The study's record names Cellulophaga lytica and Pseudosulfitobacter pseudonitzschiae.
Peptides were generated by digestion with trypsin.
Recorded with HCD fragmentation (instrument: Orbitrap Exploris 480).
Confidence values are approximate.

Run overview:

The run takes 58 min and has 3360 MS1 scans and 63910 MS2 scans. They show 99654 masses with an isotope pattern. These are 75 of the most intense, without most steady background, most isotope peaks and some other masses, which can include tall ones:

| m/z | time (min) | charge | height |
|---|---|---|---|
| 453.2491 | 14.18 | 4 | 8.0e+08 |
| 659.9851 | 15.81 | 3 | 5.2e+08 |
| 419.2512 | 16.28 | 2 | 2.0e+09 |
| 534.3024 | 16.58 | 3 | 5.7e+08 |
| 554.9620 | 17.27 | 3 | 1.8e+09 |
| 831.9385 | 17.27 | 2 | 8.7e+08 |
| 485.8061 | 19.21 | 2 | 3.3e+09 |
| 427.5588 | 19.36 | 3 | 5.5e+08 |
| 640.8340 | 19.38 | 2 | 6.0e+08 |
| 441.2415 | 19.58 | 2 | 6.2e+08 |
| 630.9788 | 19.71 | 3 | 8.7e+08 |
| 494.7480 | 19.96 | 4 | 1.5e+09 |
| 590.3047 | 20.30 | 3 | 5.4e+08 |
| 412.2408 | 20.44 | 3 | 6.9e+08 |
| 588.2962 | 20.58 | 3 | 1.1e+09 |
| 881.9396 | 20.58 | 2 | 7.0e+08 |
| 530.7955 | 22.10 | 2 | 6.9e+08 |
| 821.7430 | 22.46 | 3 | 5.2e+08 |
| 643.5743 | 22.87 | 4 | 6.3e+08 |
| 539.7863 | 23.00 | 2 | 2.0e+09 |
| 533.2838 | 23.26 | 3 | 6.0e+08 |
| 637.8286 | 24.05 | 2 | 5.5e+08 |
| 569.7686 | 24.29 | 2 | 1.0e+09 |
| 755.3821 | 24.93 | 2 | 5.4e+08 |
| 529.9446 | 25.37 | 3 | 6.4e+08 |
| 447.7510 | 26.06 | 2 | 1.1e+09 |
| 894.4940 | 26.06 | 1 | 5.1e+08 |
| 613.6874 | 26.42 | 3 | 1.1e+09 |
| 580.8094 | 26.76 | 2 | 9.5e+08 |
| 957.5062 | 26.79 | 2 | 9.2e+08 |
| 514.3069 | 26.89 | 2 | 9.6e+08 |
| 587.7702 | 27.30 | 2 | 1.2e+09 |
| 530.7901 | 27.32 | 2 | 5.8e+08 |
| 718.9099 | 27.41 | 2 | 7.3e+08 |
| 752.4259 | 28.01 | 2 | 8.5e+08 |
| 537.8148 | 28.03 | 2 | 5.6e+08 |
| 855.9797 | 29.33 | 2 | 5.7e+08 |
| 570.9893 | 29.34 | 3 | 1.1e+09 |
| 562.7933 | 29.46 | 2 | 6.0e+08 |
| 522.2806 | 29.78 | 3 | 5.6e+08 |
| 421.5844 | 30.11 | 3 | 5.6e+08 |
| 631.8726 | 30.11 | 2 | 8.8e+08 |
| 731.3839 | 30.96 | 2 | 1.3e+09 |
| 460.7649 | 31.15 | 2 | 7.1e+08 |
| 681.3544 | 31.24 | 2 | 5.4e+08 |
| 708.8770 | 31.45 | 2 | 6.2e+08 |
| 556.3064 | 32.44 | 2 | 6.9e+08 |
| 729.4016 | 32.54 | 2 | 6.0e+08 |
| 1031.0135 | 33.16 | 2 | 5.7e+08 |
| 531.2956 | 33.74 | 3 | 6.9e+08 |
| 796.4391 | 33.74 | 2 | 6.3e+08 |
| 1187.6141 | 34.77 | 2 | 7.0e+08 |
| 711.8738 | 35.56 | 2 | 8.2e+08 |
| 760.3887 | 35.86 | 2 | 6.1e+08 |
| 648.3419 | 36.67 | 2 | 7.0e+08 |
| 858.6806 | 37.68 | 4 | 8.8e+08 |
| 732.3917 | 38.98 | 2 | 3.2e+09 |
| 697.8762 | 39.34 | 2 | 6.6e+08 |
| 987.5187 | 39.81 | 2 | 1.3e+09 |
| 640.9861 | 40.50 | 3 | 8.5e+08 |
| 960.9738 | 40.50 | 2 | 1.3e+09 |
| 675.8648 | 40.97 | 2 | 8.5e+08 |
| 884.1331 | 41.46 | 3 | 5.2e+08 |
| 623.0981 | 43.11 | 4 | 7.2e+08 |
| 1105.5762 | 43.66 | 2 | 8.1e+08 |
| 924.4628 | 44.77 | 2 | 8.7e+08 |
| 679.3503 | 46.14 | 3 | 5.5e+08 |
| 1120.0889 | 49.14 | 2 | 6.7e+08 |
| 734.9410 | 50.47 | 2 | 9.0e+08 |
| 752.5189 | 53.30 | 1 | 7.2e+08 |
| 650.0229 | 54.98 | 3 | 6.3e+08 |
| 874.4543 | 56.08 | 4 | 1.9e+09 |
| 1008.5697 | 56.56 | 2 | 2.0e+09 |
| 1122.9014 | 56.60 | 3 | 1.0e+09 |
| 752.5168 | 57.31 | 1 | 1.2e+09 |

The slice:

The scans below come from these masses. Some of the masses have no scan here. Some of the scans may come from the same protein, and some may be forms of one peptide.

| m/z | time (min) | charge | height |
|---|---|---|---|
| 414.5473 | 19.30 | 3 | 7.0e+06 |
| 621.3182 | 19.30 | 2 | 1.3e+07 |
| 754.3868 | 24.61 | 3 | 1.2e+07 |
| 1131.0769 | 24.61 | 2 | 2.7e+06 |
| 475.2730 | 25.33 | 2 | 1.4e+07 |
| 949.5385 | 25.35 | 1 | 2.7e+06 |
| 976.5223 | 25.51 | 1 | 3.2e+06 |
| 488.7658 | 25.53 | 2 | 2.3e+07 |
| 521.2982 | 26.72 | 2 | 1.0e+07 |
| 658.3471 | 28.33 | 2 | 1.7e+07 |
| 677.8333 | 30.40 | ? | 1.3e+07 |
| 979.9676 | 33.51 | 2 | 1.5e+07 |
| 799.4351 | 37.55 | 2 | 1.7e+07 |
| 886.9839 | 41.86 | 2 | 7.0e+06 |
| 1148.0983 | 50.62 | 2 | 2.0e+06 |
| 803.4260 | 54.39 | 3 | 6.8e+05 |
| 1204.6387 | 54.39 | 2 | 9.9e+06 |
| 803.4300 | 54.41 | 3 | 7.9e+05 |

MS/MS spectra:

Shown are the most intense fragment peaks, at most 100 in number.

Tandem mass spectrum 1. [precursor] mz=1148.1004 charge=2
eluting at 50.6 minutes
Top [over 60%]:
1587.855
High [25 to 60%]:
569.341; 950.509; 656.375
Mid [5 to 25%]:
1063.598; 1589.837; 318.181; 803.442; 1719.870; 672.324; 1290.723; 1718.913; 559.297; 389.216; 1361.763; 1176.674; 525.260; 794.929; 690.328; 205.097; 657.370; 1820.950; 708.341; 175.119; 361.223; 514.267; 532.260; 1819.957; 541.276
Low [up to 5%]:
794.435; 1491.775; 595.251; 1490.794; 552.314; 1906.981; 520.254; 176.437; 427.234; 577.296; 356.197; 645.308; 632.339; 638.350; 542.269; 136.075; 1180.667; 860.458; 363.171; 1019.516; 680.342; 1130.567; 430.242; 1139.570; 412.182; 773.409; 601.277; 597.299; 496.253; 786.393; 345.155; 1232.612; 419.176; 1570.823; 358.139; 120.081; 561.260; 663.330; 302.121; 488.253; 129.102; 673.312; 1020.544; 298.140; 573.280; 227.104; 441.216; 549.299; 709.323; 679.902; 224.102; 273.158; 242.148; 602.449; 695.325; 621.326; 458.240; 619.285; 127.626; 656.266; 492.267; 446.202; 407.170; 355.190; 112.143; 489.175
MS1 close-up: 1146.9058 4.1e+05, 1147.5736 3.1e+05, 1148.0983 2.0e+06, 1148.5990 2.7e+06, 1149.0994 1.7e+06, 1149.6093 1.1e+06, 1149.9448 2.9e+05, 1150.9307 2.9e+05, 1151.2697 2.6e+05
Possible peptides:
#1 FGIASTMPEANIIFFSPPSIR, probability 0.99
Peak assignments: 1587.855 = y_14, 569.341 = y_5, 950.509 = y_8, 656.375 = y_6, 1063.598 = y_9, 318.181 = b_3, 803.442 = y_7, 1290.723 = y_11, 1718.913 = y_15, 559.297 = b_6-H2O, 389.216 = b_4, 1361.763 = y_12, 1176.674 = y_10, 690.328 = b_7-H2O, 205.097 = b_2, 1820.950 = y_16 iso1, 708.341 = b_7, 175.119 = y_1, 361.223 = a_4, 1819.957 = y_16, 794.435 = y_14++, 1490.794 = y_13, 552.314 = y_5-NH3, 1906.981 = y_17, 577.296 = b_6, 638.350 = int. PEANII, 680.342 = a_7, 1139.570 = p-NH3++, 412.182 = int. PEAN, 1232.612 = b_12, 1570.823 = y_14-NH3, 120.081 = imm. F, 298.140 = int. PEA, 227.104 = int. PE, 242.148 = int. GIA, 458.240 = b_5-H2O

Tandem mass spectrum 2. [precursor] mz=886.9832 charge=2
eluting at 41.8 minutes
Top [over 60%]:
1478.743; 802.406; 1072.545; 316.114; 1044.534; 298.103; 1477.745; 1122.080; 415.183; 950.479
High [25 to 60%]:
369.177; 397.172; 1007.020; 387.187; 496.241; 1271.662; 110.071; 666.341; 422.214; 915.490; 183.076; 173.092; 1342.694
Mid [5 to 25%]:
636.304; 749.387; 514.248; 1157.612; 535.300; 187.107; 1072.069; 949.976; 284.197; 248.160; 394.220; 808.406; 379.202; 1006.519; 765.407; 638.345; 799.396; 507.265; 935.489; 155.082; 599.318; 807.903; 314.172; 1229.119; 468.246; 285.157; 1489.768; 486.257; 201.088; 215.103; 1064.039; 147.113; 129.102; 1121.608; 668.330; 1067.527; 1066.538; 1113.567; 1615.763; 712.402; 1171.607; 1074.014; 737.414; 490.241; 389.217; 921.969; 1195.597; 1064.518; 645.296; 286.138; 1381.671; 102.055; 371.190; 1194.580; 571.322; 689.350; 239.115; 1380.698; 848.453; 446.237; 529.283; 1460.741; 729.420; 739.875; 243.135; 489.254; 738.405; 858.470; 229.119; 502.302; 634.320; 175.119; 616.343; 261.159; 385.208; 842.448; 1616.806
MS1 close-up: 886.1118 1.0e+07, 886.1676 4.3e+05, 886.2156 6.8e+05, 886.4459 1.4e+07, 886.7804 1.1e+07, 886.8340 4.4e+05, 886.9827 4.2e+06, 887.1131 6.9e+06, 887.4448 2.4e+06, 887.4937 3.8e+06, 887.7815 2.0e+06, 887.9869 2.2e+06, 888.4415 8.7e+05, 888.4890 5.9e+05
Possible peptides:
#1 GIIFANIELPAGSSLDR, probability 0.99
Peak assignments: 802.406 = y_8, 1044.534 = y_10, 1271.662 = y_12, 915.490 = y_9, 1342.694 = y_13, 1157.612 = y_11, 284.197 = b_3, 599.318 = b_6-NH3, 1489.768 = y_14, 712.402 = b_7-NH3, 102.055 = imm. E, 729.420 = b_7, 858.470 = b_8, 502.302 = b_5, 634.320 = y_6, 175.119 = y_1, 616.343 = b_6
Likely also present: EADVVMLGNLHPSVQMSVIEQMTK (3+), giving 147.113 = y_1, 201.088 = b_2, 248.160 = y_2, 316.114 = b_3, 379.202 = y_3, 415.183 = b_4, 514.248 = b_5, 636.304 = y_5, 645.296 = b_6, 749.387 = y_6, 848.453 = y_7, 935.489 = y_8, 1194.580 = y_10, 1477.745 = y_13

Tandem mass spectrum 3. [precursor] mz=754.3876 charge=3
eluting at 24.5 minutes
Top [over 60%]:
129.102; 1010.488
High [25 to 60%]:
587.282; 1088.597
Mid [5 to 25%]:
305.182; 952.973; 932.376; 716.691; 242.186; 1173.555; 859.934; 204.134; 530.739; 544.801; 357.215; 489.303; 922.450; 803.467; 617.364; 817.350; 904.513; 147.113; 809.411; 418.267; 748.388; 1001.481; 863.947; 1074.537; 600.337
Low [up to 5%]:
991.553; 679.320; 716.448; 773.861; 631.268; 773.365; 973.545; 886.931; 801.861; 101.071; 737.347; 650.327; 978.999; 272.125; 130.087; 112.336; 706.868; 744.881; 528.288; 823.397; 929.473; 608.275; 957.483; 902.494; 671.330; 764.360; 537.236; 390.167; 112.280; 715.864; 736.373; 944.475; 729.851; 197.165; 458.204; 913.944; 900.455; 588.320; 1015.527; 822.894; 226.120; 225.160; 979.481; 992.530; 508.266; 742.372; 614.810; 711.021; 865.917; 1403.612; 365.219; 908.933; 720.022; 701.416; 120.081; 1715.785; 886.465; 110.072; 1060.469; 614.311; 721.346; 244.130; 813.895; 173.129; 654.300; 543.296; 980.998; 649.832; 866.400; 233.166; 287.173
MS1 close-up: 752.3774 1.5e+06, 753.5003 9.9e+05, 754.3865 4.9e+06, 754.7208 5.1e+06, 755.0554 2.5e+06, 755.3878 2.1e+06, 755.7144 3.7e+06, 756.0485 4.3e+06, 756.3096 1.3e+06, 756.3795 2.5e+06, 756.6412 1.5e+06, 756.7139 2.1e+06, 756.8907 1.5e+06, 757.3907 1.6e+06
Possible peptides:
#1 LKDWTEREDPSTSVQAITGK, probability 0.99
Peak assignments: 129.102 = y_1-H2O, 1010.488 = y_18++, 587.282 = b_9++, 1088.597 = y_11, 305.182 = y_3, 952.973 = y_17++, 716.691 = y_19+++, 242.186 = b_2, 1173.555 = b_9, 859.934 = y_16++, 204.134 = y_2, 544.801 = y_11++, 357.215 = b_3, 489.303 = y_5, 922.450 = b_16++, 803.467 = y_8, 617.364 = y_6, 904.513 = y_9, 147.113 = y_1, 809.411 = y_15++, 418.267 = y_4, 748.388 = p-H2O+++, 1001.481 = y_18-H2O++, 1074.537 = y_19++, 600.337 = y_6-NH3, 991.553 = y_10, 679.320 = b_11++, 773.861 = b_13++ iso1, 773.365 = b_13++, 973.545 = y_10-H2O, 886.931 = b_15++, 101.071 = imm. Q, 978.999 = b_17++, 130.087 = y_1-NH3, 744.881 = y_14++, 823.397 = b_14++ iso1, 764.360 = b_13-H2O++, 736.373 = y_14-NH3++, 729.851 = b_12++, 913.944 = b_16-NH3++, 822.894 = b_14++, 225.160 = b_2-NH3, 244.130 = int. KD, 813.895 = b_14-H2O++, 543.296 = b_4, 287.173 = y_3-H2O

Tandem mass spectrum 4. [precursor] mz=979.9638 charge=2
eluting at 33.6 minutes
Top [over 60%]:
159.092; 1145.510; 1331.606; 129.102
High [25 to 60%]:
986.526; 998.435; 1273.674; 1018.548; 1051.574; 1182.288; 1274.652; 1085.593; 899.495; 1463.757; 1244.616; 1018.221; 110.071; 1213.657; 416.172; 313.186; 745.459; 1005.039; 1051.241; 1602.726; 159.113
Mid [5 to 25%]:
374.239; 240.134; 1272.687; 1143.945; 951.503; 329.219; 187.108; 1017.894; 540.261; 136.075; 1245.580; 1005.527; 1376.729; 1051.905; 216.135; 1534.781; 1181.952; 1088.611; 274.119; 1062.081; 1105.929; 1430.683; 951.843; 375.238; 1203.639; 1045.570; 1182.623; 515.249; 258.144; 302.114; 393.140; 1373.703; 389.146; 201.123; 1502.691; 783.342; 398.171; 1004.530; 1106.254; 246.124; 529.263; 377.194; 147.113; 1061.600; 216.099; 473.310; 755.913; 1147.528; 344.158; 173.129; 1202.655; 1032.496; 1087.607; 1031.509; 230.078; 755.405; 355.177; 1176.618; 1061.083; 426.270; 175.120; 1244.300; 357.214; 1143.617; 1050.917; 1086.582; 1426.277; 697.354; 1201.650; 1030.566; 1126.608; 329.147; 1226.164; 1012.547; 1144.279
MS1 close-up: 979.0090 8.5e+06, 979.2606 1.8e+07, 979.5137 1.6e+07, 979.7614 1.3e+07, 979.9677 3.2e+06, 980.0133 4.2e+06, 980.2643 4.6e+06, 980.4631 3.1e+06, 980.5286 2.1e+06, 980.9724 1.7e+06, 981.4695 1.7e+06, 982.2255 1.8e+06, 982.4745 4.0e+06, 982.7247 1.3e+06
Possible peptides:
#1 ISGVGDVSVFSQQDYAMR, probability 0.90
Peak assignments: 1145.510 = y_9, 1331.606 = y_11, 998.435 = y_8, 1602.726 = y_14, 240.134 = b_3-H2O, 329.219 = a_4, 540.261 = y_4, 136.075 = imm. Y, 1430.683 = y_12, 258.144 = b_3, 201.123 = b_2, 783.342 = y_6, 529.263 = b_6, 377.194 = y_3, 344.158 = int. SQQ, 173.129 = a_2, 175.120 = y_1, 357.214 = b_4, 697.354 = b_8-H2O, 329.147 = int. GVGD

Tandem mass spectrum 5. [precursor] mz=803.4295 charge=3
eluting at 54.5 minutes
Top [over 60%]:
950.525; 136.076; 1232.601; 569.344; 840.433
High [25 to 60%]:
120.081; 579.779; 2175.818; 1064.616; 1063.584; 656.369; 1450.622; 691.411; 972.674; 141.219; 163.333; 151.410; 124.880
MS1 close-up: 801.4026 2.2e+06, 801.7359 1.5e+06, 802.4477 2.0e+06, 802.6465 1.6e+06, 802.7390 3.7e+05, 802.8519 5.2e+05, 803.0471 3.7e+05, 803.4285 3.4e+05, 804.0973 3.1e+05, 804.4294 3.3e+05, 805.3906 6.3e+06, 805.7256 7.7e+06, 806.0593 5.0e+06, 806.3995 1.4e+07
Compared with scan 1, the neutral mass is about 113.08 Da heavier. Recurring here: scan 1's y_5, y_6, y_8 and y_9.
Possible peptides:
#1 LFGIASTMPEANIIFFSPPSIR, probability 0.60
#2 something else, probability 0.40
Peak assignments: 950.525 = y_8, 1232.601 = b_12, 569.344 = y_5, 120.081 = imm. F, 1063.584 = y_9, 656.369 = y_6

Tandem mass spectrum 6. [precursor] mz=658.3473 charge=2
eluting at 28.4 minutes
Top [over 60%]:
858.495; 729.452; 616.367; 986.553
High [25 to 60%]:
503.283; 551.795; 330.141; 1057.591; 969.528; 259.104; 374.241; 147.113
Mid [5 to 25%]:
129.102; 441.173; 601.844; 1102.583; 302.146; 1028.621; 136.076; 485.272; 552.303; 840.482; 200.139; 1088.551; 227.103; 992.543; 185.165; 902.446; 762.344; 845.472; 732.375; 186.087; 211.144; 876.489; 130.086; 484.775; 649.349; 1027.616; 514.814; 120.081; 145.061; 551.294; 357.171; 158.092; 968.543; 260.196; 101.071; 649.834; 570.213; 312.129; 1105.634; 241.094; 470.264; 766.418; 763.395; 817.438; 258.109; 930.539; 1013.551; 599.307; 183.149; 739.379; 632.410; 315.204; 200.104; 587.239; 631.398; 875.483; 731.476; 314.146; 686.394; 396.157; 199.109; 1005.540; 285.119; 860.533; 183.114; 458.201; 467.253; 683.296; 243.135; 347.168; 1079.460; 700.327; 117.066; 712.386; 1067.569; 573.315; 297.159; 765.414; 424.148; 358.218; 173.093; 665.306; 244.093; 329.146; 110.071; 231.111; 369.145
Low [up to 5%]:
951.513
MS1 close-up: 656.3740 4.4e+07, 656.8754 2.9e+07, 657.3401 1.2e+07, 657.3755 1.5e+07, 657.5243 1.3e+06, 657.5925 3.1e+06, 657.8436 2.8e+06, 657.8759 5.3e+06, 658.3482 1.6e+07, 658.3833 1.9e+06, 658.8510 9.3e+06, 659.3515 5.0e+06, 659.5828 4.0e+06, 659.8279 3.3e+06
Possible peptides:
#1 GSNAQEIIENIK, probability 0.99
Peak assignments: 858.495 = y_7, 729.452 = y_6, 616.367 = y_5, 986.553 = y_8, 503.283 = y_4, 330.141 = b_4, 1057.591 = y_9, 969.528 = y_8-NH3, 259.104 = b_3, 374.241 = y_3, 147.113 = y_1, 129.102 = y_1-H2O, 441.173 = b_5-NH3, 302.146 = a_4, 485.272 = y_4-H2O, 840.482 = y_7-H2O, 186.087 = int. NA, 130.086 = y_1-NH3, 484.775 = y_8-H2O++, 145.061 = b_2, 158.092 = int. NA-CO, 968.543 = y_8-H2O, 260.196 = y_2, 101.071 = imm. Q, 649.834 = p-NH3++, 570.213 = b_6-NH3, 312.129 = b_4-H2O, 241.094 = b_3-H2O, 470.264 = int. IIEN, 258.109 = int. QE, 200.104 = int. AQ, 587.239 = b_6, 314.146 = int. NAQ, 458.201 = b_5, 683.296 = b_7-NH3, 243.135 = int. EI, 700.327 = b_7, 117.066 = a_2, 244.093 = int. EN, 329.146 = int. AQE, 231.111 = a_3

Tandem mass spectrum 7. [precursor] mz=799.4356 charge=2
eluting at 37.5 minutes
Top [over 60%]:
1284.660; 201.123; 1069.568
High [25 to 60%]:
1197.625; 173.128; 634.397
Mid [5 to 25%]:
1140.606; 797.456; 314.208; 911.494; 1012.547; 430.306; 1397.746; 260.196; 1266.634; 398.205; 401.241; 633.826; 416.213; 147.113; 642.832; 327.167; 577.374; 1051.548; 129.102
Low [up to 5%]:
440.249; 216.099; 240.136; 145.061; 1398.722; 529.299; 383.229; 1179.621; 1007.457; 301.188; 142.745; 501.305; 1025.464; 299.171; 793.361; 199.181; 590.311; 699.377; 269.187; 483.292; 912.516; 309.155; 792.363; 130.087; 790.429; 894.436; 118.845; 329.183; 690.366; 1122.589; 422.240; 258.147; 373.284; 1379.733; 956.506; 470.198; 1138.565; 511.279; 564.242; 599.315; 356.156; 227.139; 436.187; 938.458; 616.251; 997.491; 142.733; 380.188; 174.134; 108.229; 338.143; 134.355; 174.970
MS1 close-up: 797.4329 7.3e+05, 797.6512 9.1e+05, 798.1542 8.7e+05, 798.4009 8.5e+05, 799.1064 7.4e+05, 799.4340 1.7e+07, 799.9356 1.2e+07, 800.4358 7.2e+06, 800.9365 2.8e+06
Possible peptides:
#1 SLISGAGTNYGFGIIK, probability 0.99
Peak assignments: 1284.660 = y_13, 201.123 = b_2, 1069.568 = y_10, 1197.625 = y_12, 173.128 = a_2, 634.397 = y_6, 1140.606 = y_11, 797.456 = y_7, 314.208 = b_3, 911.494 = y_8, 1012.547 = y_9, 430.306 = y_4, 1397.746 = y_14, 260.196 = y_2, 401.241 = b_4, 633.826 = y_13-H2O++, 147.113 = y_1, 642.832 = y_13++, 577.374 = y_5, 1051.548 = y_10-H2O, 129.102 = y_1-H2O, 440.249 = b_5-H2O, 216.099 = int. TN, 240.136 = int. ISG-H2O, 145.061 = int. SG, 529.299 = b_6, 383.229 = b_4-H2O, 1179.621 = y_12-H2O, 501.305 = a_6, 590.311 = y_12-H2O++, 699.377 = y_14++, 130.087 = y_1-NH3, 790.429 = p-H2O++, 329.183 = int. ISGA, 690.366 = y_14-H2O++, 1122.589 = y_11-H2O, 258.147 = int. ISG, 373.284 = y_3, 1379.733 = y_14-H2O, 599.315 = y_12++

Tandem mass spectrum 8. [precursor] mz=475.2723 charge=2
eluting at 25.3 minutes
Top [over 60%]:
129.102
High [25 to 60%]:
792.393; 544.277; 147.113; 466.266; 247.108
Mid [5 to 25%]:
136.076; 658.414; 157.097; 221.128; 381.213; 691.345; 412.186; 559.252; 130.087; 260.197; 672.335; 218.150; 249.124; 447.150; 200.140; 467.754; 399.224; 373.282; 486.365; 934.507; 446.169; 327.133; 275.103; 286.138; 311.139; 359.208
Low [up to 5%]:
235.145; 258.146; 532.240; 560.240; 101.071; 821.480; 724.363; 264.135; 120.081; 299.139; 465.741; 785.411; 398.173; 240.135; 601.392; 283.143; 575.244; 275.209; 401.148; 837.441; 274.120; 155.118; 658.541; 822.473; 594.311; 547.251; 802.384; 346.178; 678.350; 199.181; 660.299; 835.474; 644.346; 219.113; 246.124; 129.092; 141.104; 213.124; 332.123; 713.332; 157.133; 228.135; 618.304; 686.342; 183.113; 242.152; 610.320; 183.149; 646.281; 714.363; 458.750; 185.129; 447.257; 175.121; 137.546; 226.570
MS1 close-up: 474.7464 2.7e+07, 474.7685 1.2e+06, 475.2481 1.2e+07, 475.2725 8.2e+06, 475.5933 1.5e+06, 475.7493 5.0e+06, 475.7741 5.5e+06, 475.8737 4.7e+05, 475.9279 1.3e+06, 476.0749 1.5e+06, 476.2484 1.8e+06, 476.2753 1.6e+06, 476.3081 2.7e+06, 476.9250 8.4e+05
Possible peptides:
#1 QYGDIIIK, probability 0.99
Peak assignments: 129.102 = y_1-H2O, 147.113 = y_1, 466.266 = p-H2O++, 136.076 = imm. Y, 658.414 = y_6, 559.252 = b_5-H2O, 130.087 = y_1-NH3, 260.197 = y_2, 672.335 = b_6-H2O, 447.150 = b_4-NH3, 399.224 = int. GDII, 373.282 = y_3, 486.365 = y_4, 446.169 = b_4-H2O, 275.103 = b_2-NH3, 286.138 = int. GDI, 560.240 = b_5-NH3, 101.071 = a_1, 821.480 = y_7, 264.135 = a_2, 601.392 = y_5, 274.120 = b_2-H2O, 332.123 = b_3-NH3
Likely also present: GVTFYYAK (2+), giving 157.097 = b_2, 218.150 = y_2, 258.146 = b_3, 381.213 = y_3, 544.277 = y_4, 691.345 = y_5, 792.393 = y_6

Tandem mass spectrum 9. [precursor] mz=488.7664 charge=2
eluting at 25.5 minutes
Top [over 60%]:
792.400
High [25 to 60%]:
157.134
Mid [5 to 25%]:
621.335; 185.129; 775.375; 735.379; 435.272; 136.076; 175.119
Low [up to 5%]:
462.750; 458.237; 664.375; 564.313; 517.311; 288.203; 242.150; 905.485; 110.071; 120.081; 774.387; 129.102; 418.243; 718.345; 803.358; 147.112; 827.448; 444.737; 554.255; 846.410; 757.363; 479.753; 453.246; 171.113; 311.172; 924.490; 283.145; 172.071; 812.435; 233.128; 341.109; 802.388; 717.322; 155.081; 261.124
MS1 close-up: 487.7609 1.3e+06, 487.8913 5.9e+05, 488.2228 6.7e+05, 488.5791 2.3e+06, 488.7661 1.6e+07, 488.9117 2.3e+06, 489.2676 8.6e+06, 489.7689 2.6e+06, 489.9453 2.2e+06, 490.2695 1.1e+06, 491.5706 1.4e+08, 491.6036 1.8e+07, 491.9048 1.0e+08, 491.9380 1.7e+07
Possible peptides:
#1 ALGNGEFLR, probability 0.99
Peak assignments: 792.400 = y_7, 157.134 = a_2, 621.335 = y_5, 185.129 = b_2, 775.375 = y_7-NH3, 735.379 = y_6, 435.272 = y_3, 175.119 = y_1, 564.313 = y_4, 288.203 = y_2, 242.150 = b_3, 905.485 = y_8, 120.081 = imm. F, 774.387 = y_7-H2O, 418.243 = y_3-NH3, 718.345 = y_6-NH3, 444.737 = y_8-NH3++, 453.246 = y_8++, 171.113 = int. LG, 311.172 = y_5++, 172.071 = int. GN

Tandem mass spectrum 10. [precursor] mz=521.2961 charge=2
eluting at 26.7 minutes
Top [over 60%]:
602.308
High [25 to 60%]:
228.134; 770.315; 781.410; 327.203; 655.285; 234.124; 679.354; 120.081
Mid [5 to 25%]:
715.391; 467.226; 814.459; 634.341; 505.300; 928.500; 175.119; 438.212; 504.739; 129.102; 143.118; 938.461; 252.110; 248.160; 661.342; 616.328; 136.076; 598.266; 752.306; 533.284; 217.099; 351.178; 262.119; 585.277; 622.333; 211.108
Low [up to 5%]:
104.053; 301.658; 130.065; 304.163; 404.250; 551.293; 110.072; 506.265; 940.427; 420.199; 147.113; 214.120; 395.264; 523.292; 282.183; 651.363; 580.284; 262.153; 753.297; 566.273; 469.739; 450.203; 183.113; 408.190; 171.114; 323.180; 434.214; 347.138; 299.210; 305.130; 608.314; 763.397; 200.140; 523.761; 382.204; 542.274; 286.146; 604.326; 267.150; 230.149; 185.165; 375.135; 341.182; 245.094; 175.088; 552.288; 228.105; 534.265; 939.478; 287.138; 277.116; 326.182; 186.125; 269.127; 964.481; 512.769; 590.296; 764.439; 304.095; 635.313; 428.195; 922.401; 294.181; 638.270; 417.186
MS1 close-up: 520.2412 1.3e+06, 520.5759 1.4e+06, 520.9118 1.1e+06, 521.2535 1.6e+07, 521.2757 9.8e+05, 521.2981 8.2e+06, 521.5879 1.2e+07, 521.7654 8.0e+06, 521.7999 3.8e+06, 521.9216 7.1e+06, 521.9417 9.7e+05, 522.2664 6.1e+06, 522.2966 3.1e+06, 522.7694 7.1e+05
Possible peptides:
#1 INVIPAMQR, probability 0.90
Peak assignments: 602.308 = y_5, 228.134 = b_2, 327.203 = b_3, 715.391 = y_6, 814.459 = y_7, 928.500 = y_8, 175.119 = y_1, 585.277 = y_5-NH3, 211.108 = b_2-NH3, 104.053 = imm. M, 301.658 = y_5++, 282.183 = int. IPA, 434.214 = y_3, 299.210 = a_3, 200.140 = a_2, 428.195 = int. PAMQ, 417.186 = y_3-NH3
Likely also present: GGHVSIAGIDGMYER (3+), giving 252.110 = b_3, 304.163 = y_2, 351.178 = b_4, 438.212 = b_5, 467.226 = y_3, 551.293 = b_6, 598.266 = y_4, 622.333 = b_7, 655.285 = y_5, 679.354 = b_8, 770.315 = y_6, 964.481 = b_11

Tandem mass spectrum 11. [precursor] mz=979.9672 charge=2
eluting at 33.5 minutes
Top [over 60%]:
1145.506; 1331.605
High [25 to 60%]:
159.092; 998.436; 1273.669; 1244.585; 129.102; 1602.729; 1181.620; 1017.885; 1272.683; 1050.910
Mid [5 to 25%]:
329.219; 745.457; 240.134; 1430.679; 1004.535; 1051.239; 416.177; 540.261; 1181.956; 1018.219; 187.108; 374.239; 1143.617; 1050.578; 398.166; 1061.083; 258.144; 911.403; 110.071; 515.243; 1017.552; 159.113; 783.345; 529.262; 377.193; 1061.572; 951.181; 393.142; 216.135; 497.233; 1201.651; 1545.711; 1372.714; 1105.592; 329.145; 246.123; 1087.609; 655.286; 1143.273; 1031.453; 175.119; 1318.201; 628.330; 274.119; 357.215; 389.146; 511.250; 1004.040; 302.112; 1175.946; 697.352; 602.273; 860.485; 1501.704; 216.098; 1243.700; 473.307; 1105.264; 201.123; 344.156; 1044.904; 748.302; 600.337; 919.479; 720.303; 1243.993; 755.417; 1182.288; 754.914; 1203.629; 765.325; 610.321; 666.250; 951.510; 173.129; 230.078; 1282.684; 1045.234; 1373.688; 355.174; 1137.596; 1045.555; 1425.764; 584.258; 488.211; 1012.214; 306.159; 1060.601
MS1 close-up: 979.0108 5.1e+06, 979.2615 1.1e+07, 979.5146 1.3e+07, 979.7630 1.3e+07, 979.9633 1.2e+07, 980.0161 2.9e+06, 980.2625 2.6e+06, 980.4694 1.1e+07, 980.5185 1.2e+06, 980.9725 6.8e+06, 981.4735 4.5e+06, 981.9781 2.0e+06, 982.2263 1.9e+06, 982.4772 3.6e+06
Same precursor as scan 4 and at about the same time. Shared peaks include scan 4's y_3, y_4, y_6, y_8, y_9, y_11, y_12 and y_14.
Possible peptides:
#1 ISGVGDVSVFSQQDYAMR, probability 0.99
Peak assignments: 1145.506 = y_9, 1331.605 = y_11, 998.436 = y_8, 1244.585 = y_10, 1602.729 = y_14, 329.219 = a_4, 240.134 = b_3-H2O, 1430.679 = y_12, 540.261 = y_4, 258.144 = b_3, 911.403 = y_7, 783.345 = y_6, 529.262 = b_6, 377.193 = y_3, 1545.711 = y_13, 329.145 = int. GVGD, 655.286 = y_5, 175.119 = y_1, 628.330 = b_7, 357.215 = b_4, 511.250 = b_6-H2O, 697.352 = b_8-H2O, 201.123 = b_2, 344.156 = int. SQQ, 600.337 = a_7, 610.321 = b_7-H2O, 173.129 = a_2, 306.159 = y_2

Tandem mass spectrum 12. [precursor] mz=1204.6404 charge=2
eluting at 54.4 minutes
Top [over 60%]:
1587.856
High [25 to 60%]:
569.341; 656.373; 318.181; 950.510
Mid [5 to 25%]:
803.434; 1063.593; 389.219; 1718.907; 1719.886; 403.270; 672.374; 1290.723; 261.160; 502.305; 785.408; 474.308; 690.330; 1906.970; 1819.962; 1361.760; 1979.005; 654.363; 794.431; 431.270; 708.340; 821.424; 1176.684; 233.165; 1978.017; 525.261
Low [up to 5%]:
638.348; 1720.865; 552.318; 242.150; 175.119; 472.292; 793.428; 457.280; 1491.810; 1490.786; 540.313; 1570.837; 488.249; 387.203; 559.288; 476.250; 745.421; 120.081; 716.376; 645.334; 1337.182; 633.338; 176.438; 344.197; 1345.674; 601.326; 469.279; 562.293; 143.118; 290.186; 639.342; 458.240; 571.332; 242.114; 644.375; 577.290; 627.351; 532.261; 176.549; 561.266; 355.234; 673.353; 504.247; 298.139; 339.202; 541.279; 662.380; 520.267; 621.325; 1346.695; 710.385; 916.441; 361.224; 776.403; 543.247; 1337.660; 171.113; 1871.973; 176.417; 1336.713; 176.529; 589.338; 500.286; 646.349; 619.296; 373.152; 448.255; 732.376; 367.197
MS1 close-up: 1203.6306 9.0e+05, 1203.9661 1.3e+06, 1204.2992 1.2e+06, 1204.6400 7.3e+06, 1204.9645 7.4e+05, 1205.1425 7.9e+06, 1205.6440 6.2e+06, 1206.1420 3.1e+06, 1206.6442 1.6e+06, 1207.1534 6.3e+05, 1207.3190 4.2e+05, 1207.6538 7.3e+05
Relative to scan 1, this peptide measures about 113.08 Da heavier. Recurring here: that scan's y_11, y_12, y_13, y_14, y_14++, y_15, y_16 and y_17. Shifted by that mass: scan 1's b_2 to 318.181 (b_3 here), b_3 to 431.270 (b_4 here), b_4 to 502.305 (b_5 here), b_7 to 821.424 (b_8 here), b_12 to 1345.674 (b_13 here).
Possible peptides:
#1 LFGIASTMPEANIIFFSPPSIR, probability 0.99
Peak assignments: 1587.856 = y_14, 569.341 = y_5, 656.373 = y_6, 318.181 = b_3, 950.510 = y_8, 803.434 = y_7, 1063.593 = y_9, 389.219 = int. FGIA, 1718.907 = y_15, 403.270 = a_4, 672.374 = b_7-H2O, 1290.723 = y_11, 261.160 = b_2, 502.305 = b_5, 474.308 = a_5, 1906.970 = y_17, 1819.962 = y_16, 1361.760 = y_12, 1979.005 = y_18 iso1, 794.431 = y_14++, 431.270 = b_4, 821.424 = b_8, 1176.684 = y_10, 233.165 = a_2, 1978.017 = y_18, 638.348 = int. PEANII, 552.318 = y_5-NH3, 242.150 = int. GIA, 175.119 = y_1, 472.292 = y_4, 793.428 = a_8, 1490.786 = y_13, 1570.837 = y_14-NH3, 120.081 = imm. F, 1345.674 = b_13, 143.118 = int. GI-CO, 290.186 = a_3, 639.342 = y_6-NH3, 571.332 = b_6-H2O, 298.139 = int. PEA, 171.113 = int. GI, 589.338 = b_6

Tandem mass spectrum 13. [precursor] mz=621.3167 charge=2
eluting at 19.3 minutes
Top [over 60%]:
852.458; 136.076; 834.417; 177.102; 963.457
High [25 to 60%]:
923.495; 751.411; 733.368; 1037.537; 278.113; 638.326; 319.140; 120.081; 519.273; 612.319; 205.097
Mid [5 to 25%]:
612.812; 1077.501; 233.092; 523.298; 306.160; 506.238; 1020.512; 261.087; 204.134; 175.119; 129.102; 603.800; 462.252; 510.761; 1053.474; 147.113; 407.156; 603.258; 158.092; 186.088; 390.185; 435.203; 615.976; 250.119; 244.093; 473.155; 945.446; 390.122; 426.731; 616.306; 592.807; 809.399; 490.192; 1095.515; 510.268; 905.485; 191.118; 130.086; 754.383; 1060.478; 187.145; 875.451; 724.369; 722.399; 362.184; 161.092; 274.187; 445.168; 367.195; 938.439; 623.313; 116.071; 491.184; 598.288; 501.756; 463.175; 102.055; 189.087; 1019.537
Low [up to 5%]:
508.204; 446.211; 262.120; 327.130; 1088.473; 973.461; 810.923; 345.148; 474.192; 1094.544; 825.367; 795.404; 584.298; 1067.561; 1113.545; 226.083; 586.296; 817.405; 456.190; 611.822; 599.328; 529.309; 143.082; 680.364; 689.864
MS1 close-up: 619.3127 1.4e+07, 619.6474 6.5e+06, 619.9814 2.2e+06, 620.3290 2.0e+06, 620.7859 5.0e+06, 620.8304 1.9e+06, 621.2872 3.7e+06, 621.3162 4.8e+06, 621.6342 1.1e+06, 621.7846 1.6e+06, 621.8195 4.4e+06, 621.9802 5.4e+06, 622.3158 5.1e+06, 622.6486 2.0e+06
Possible peptides:
#1 GFNATIDRYGK, probability 0.99
Peak assignments: 852.458 = y_7, 136.076 = imm. Y, 177.102 = a_2, 923.495 = y_8, 751.411 = y_6, 1037.537 = y_9, 638.326 = y_5, 319.140 = b_3, 120.081 = imm. F, 519.273 = y_9++, 205.097 = b_2, 523.298 = y_4, 1020.512 = y_9-NH3, 204.134 = y_2, 129.102 = y_1-H2O, 462.252 = y_8++, 510.761 = y_9-NH3++, 147.113 = y_1, 158.092 = int. NA-CO, 186.088 = int. NA, 426.731 = y_7++, 592.807 = y_10++, 1095.515 = b_10, 510.268 = y_9-H2O++, 905.485 = y_8-H2O, 130.086 = y_1-NH3, 367.195 = y_3, 1019.537 = y_9-H2O, 262.120 = int. FN, 584.298 = y_10-NH3++, 586.296 = b_6-H2O
Likely also present: YNETINAEMR (2+), giving 175.119 = y_1, 278.113 = b_2, 306.160 = y_2, 407.156 = b_3, 435.203 = y_3, 506.238 = y_4, 508.204 = b_4, 733.368 = y_6, 834.417 = y_7, 963.457 = y_8, 1077.501 = y_9

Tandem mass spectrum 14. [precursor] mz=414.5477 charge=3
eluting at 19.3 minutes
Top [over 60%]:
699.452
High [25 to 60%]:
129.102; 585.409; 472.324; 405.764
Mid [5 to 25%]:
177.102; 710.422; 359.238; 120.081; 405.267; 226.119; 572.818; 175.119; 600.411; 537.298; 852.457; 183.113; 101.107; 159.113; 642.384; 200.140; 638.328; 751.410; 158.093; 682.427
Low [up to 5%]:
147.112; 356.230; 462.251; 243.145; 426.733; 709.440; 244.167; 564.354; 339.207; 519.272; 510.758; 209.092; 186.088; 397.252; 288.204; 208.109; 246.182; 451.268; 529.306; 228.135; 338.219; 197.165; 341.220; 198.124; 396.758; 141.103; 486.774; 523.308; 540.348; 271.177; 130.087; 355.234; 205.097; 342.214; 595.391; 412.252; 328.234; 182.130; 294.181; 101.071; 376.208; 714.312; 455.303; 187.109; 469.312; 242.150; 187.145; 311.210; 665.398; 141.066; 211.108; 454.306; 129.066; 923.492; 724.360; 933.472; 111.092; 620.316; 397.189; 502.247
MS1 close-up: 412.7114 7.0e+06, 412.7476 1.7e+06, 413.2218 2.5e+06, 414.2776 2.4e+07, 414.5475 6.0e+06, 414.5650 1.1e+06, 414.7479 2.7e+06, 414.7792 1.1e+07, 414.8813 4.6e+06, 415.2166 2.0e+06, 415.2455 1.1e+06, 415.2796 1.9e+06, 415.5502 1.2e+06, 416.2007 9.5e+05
Same neutral mass as scan 13, at another charge and at about the same time. Shared peaks include that scan's y_1, y_5, y_6, y_7, y_7++, y_8, y_8++ and y_9++.
Possible peptides:
#1 GFNATIDRYGK, probability 0.90
Peak assignments: 129.102 = y_1-H2O, 177.102 = a_2, 120.081 = imm. F, 852.457 = y_7, 101.107 = imm. K, 638.328 = y_5, 751.410 = y_6, 147.112 = y_1, 462.251 = y_8++, 426.733 = y_7++, 519.272 = y_9++, 130.087 = y_1-NH3, 205.097 = b_2, 376.208 = y_6++, 187.109 = y_2-NH3, 923.492 = y_8, 620.316 = y_5-H2O
Likely also present: KNILALR (2+), giving 175.119 = y_1, 243.145 = b_2, 288.204 = y_2, 356.230 = b_3, 359.238 = y_3, 469.312 = b_4, 472.324 = y_4, 540.348 = b_5, 585.409 = y_5, 699.452 = y_6

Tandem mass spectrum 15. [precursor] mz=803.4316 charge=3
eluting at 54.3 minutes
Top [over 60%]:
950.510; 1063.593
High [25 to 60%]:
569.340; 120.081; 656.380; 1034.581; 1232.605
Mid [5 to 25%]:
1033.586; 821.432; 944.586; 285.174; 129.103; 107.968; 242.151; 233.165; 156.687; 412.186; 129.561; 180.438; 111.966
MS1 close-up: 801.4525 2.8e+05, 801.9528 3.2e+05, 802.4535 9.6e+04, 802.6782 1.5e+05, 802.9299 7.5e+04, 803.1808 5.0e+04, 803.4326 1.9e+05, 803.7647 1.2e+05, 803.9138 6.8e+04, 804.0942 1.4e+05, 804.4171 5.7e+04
The same neutral mass as scan 12, in a different charge state and at about the same time. Recurring here: that scan's b_8, y_5, y_6, y_8 and y_9.
Possible peptides:
#1 LFGIASTMPEANIIFFSPPSIR, probability 0.90
Peak assignments: 950.510 = y_8, 1063.593 = y_9, 569.340 = y_5, 120.081 = imm. F, 656.380 = y_6, 1232.605 = b_12, 821.432 = b_8, 285.174 = y_5++, 242.151 = int. GIA, 233.165 = a_2, 412.186 = int. PEAN

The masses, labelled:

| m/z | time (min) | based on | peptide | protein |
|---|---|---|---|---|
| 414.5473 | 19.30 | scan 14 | GFNATIDRYGK | Transporter, hydrophobe/amphiphile efflux-1 (HAE1) family (F0RGW3) |
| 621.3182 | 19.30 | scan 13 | GFNATIDRYGK | Transporter, hydrophobe/amphiphile efflux-1 (HAE1) family (F0RGW3) |
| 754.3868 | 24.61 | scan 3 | LKDWTEREDPSTSVQAITGK | Transporter, hydrophobe/amphiphile efflux-1 (HAE1) family (F0RGW3) |
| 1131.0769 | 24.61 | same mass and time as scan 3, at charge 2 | LKDWTEREDPSTSVQAITGK | Transporter, hydrophobe/amphiphile efflux-1 (HAE1) family (F0RGW3) |
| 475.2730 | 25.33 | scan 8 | QYGDIIIK | Transporter, hydrophobe/amphiphile efflux-1 (HAE1) family (F0RGW3) |
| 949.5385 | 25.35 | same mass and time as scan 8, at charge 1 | QYGDIIIK | Transporter, hydrophobe/amphiphile efflux-1 (HAE1) family (F0RGW3) |
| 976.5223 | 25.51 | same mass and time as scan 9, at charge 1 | ALGNGEFLR | Transporter, hydrophobe/amphiphile efflux-1 (HAE1) family (F0RGW3) |
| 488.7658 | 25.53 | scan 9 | ALGNGEFLR | Transporter, hydrophobe/amphiphile efflux-1 (HAE1) family (F0RGW3) |
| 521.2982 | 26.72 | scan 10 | INVIPAMQR | Transporter, hydrophobe/amphiphile efflux-1 (HAE1) family (F0RGW3) |
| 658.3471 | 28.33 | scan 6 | GSNAQEIIENIK | Transporter, hydrophobe/amphiphile efflux-1 (HAE1) family (F0RGW3) |
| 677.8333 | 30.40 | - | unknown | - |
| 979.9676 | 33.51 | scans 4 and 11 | ISGVGDVSVFSQQDYAMR | Transporter, hydrophobe/amphiphile efflux-1 (HAE1) family (F0RGW3) |
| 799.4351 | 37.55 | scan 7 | SLISGAGTNYGFGIIK | Transporter, hydrophobe/amphiphile efflux-1 (HAE1) family (F0RGW3) |
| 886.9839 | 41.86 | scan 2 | GIIFANIELPAGSSLDR | Transporter, hydrophobe/amphiphile efflux-1 (HAE1) family (F0RGW3) |
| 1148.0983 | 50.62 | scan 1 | FGIASTMPEANIIFFSPPSIR | Transporter, hydrophobe/amphiphile efflux-1 (HAE1) family (F0RGW3) |
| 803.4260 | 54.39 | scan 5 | LFGIASTMPEANIIFFSPPSIR (uncertain) | Transporter, hydrophobe/amphiphile efflux-1 (HAE1) family (F0RGW3), if the peptide is right |
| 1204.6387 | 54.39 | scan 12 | LFGIASTMPEANIIFFSPPSIR | Transporter, hydrophobe/amphiphile efflux-1 (HAE1) family (F0RGW3) |
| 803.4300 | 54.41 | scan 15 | LFGIASTMPEANIIFFSPPSIR | Transporter, hydrophobe/amphiphile efflux-1 (HAE1) family (F0RGW3) |

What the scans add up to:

- Scans 1, 2, 3, 4, 6, 7, 8, 9, 10, 11, 12, 13, 14 and 15: 11 peptides of Transporter, hydrophobe/amphiphile efflux-1 (HAE1) family (Celly_2348, F0RGW3). These scans cover residues 160-186, 243-259, 294-305, 520-530, 571-587 and 615-672 of its 1045 residues. Scan 5 may belong here too.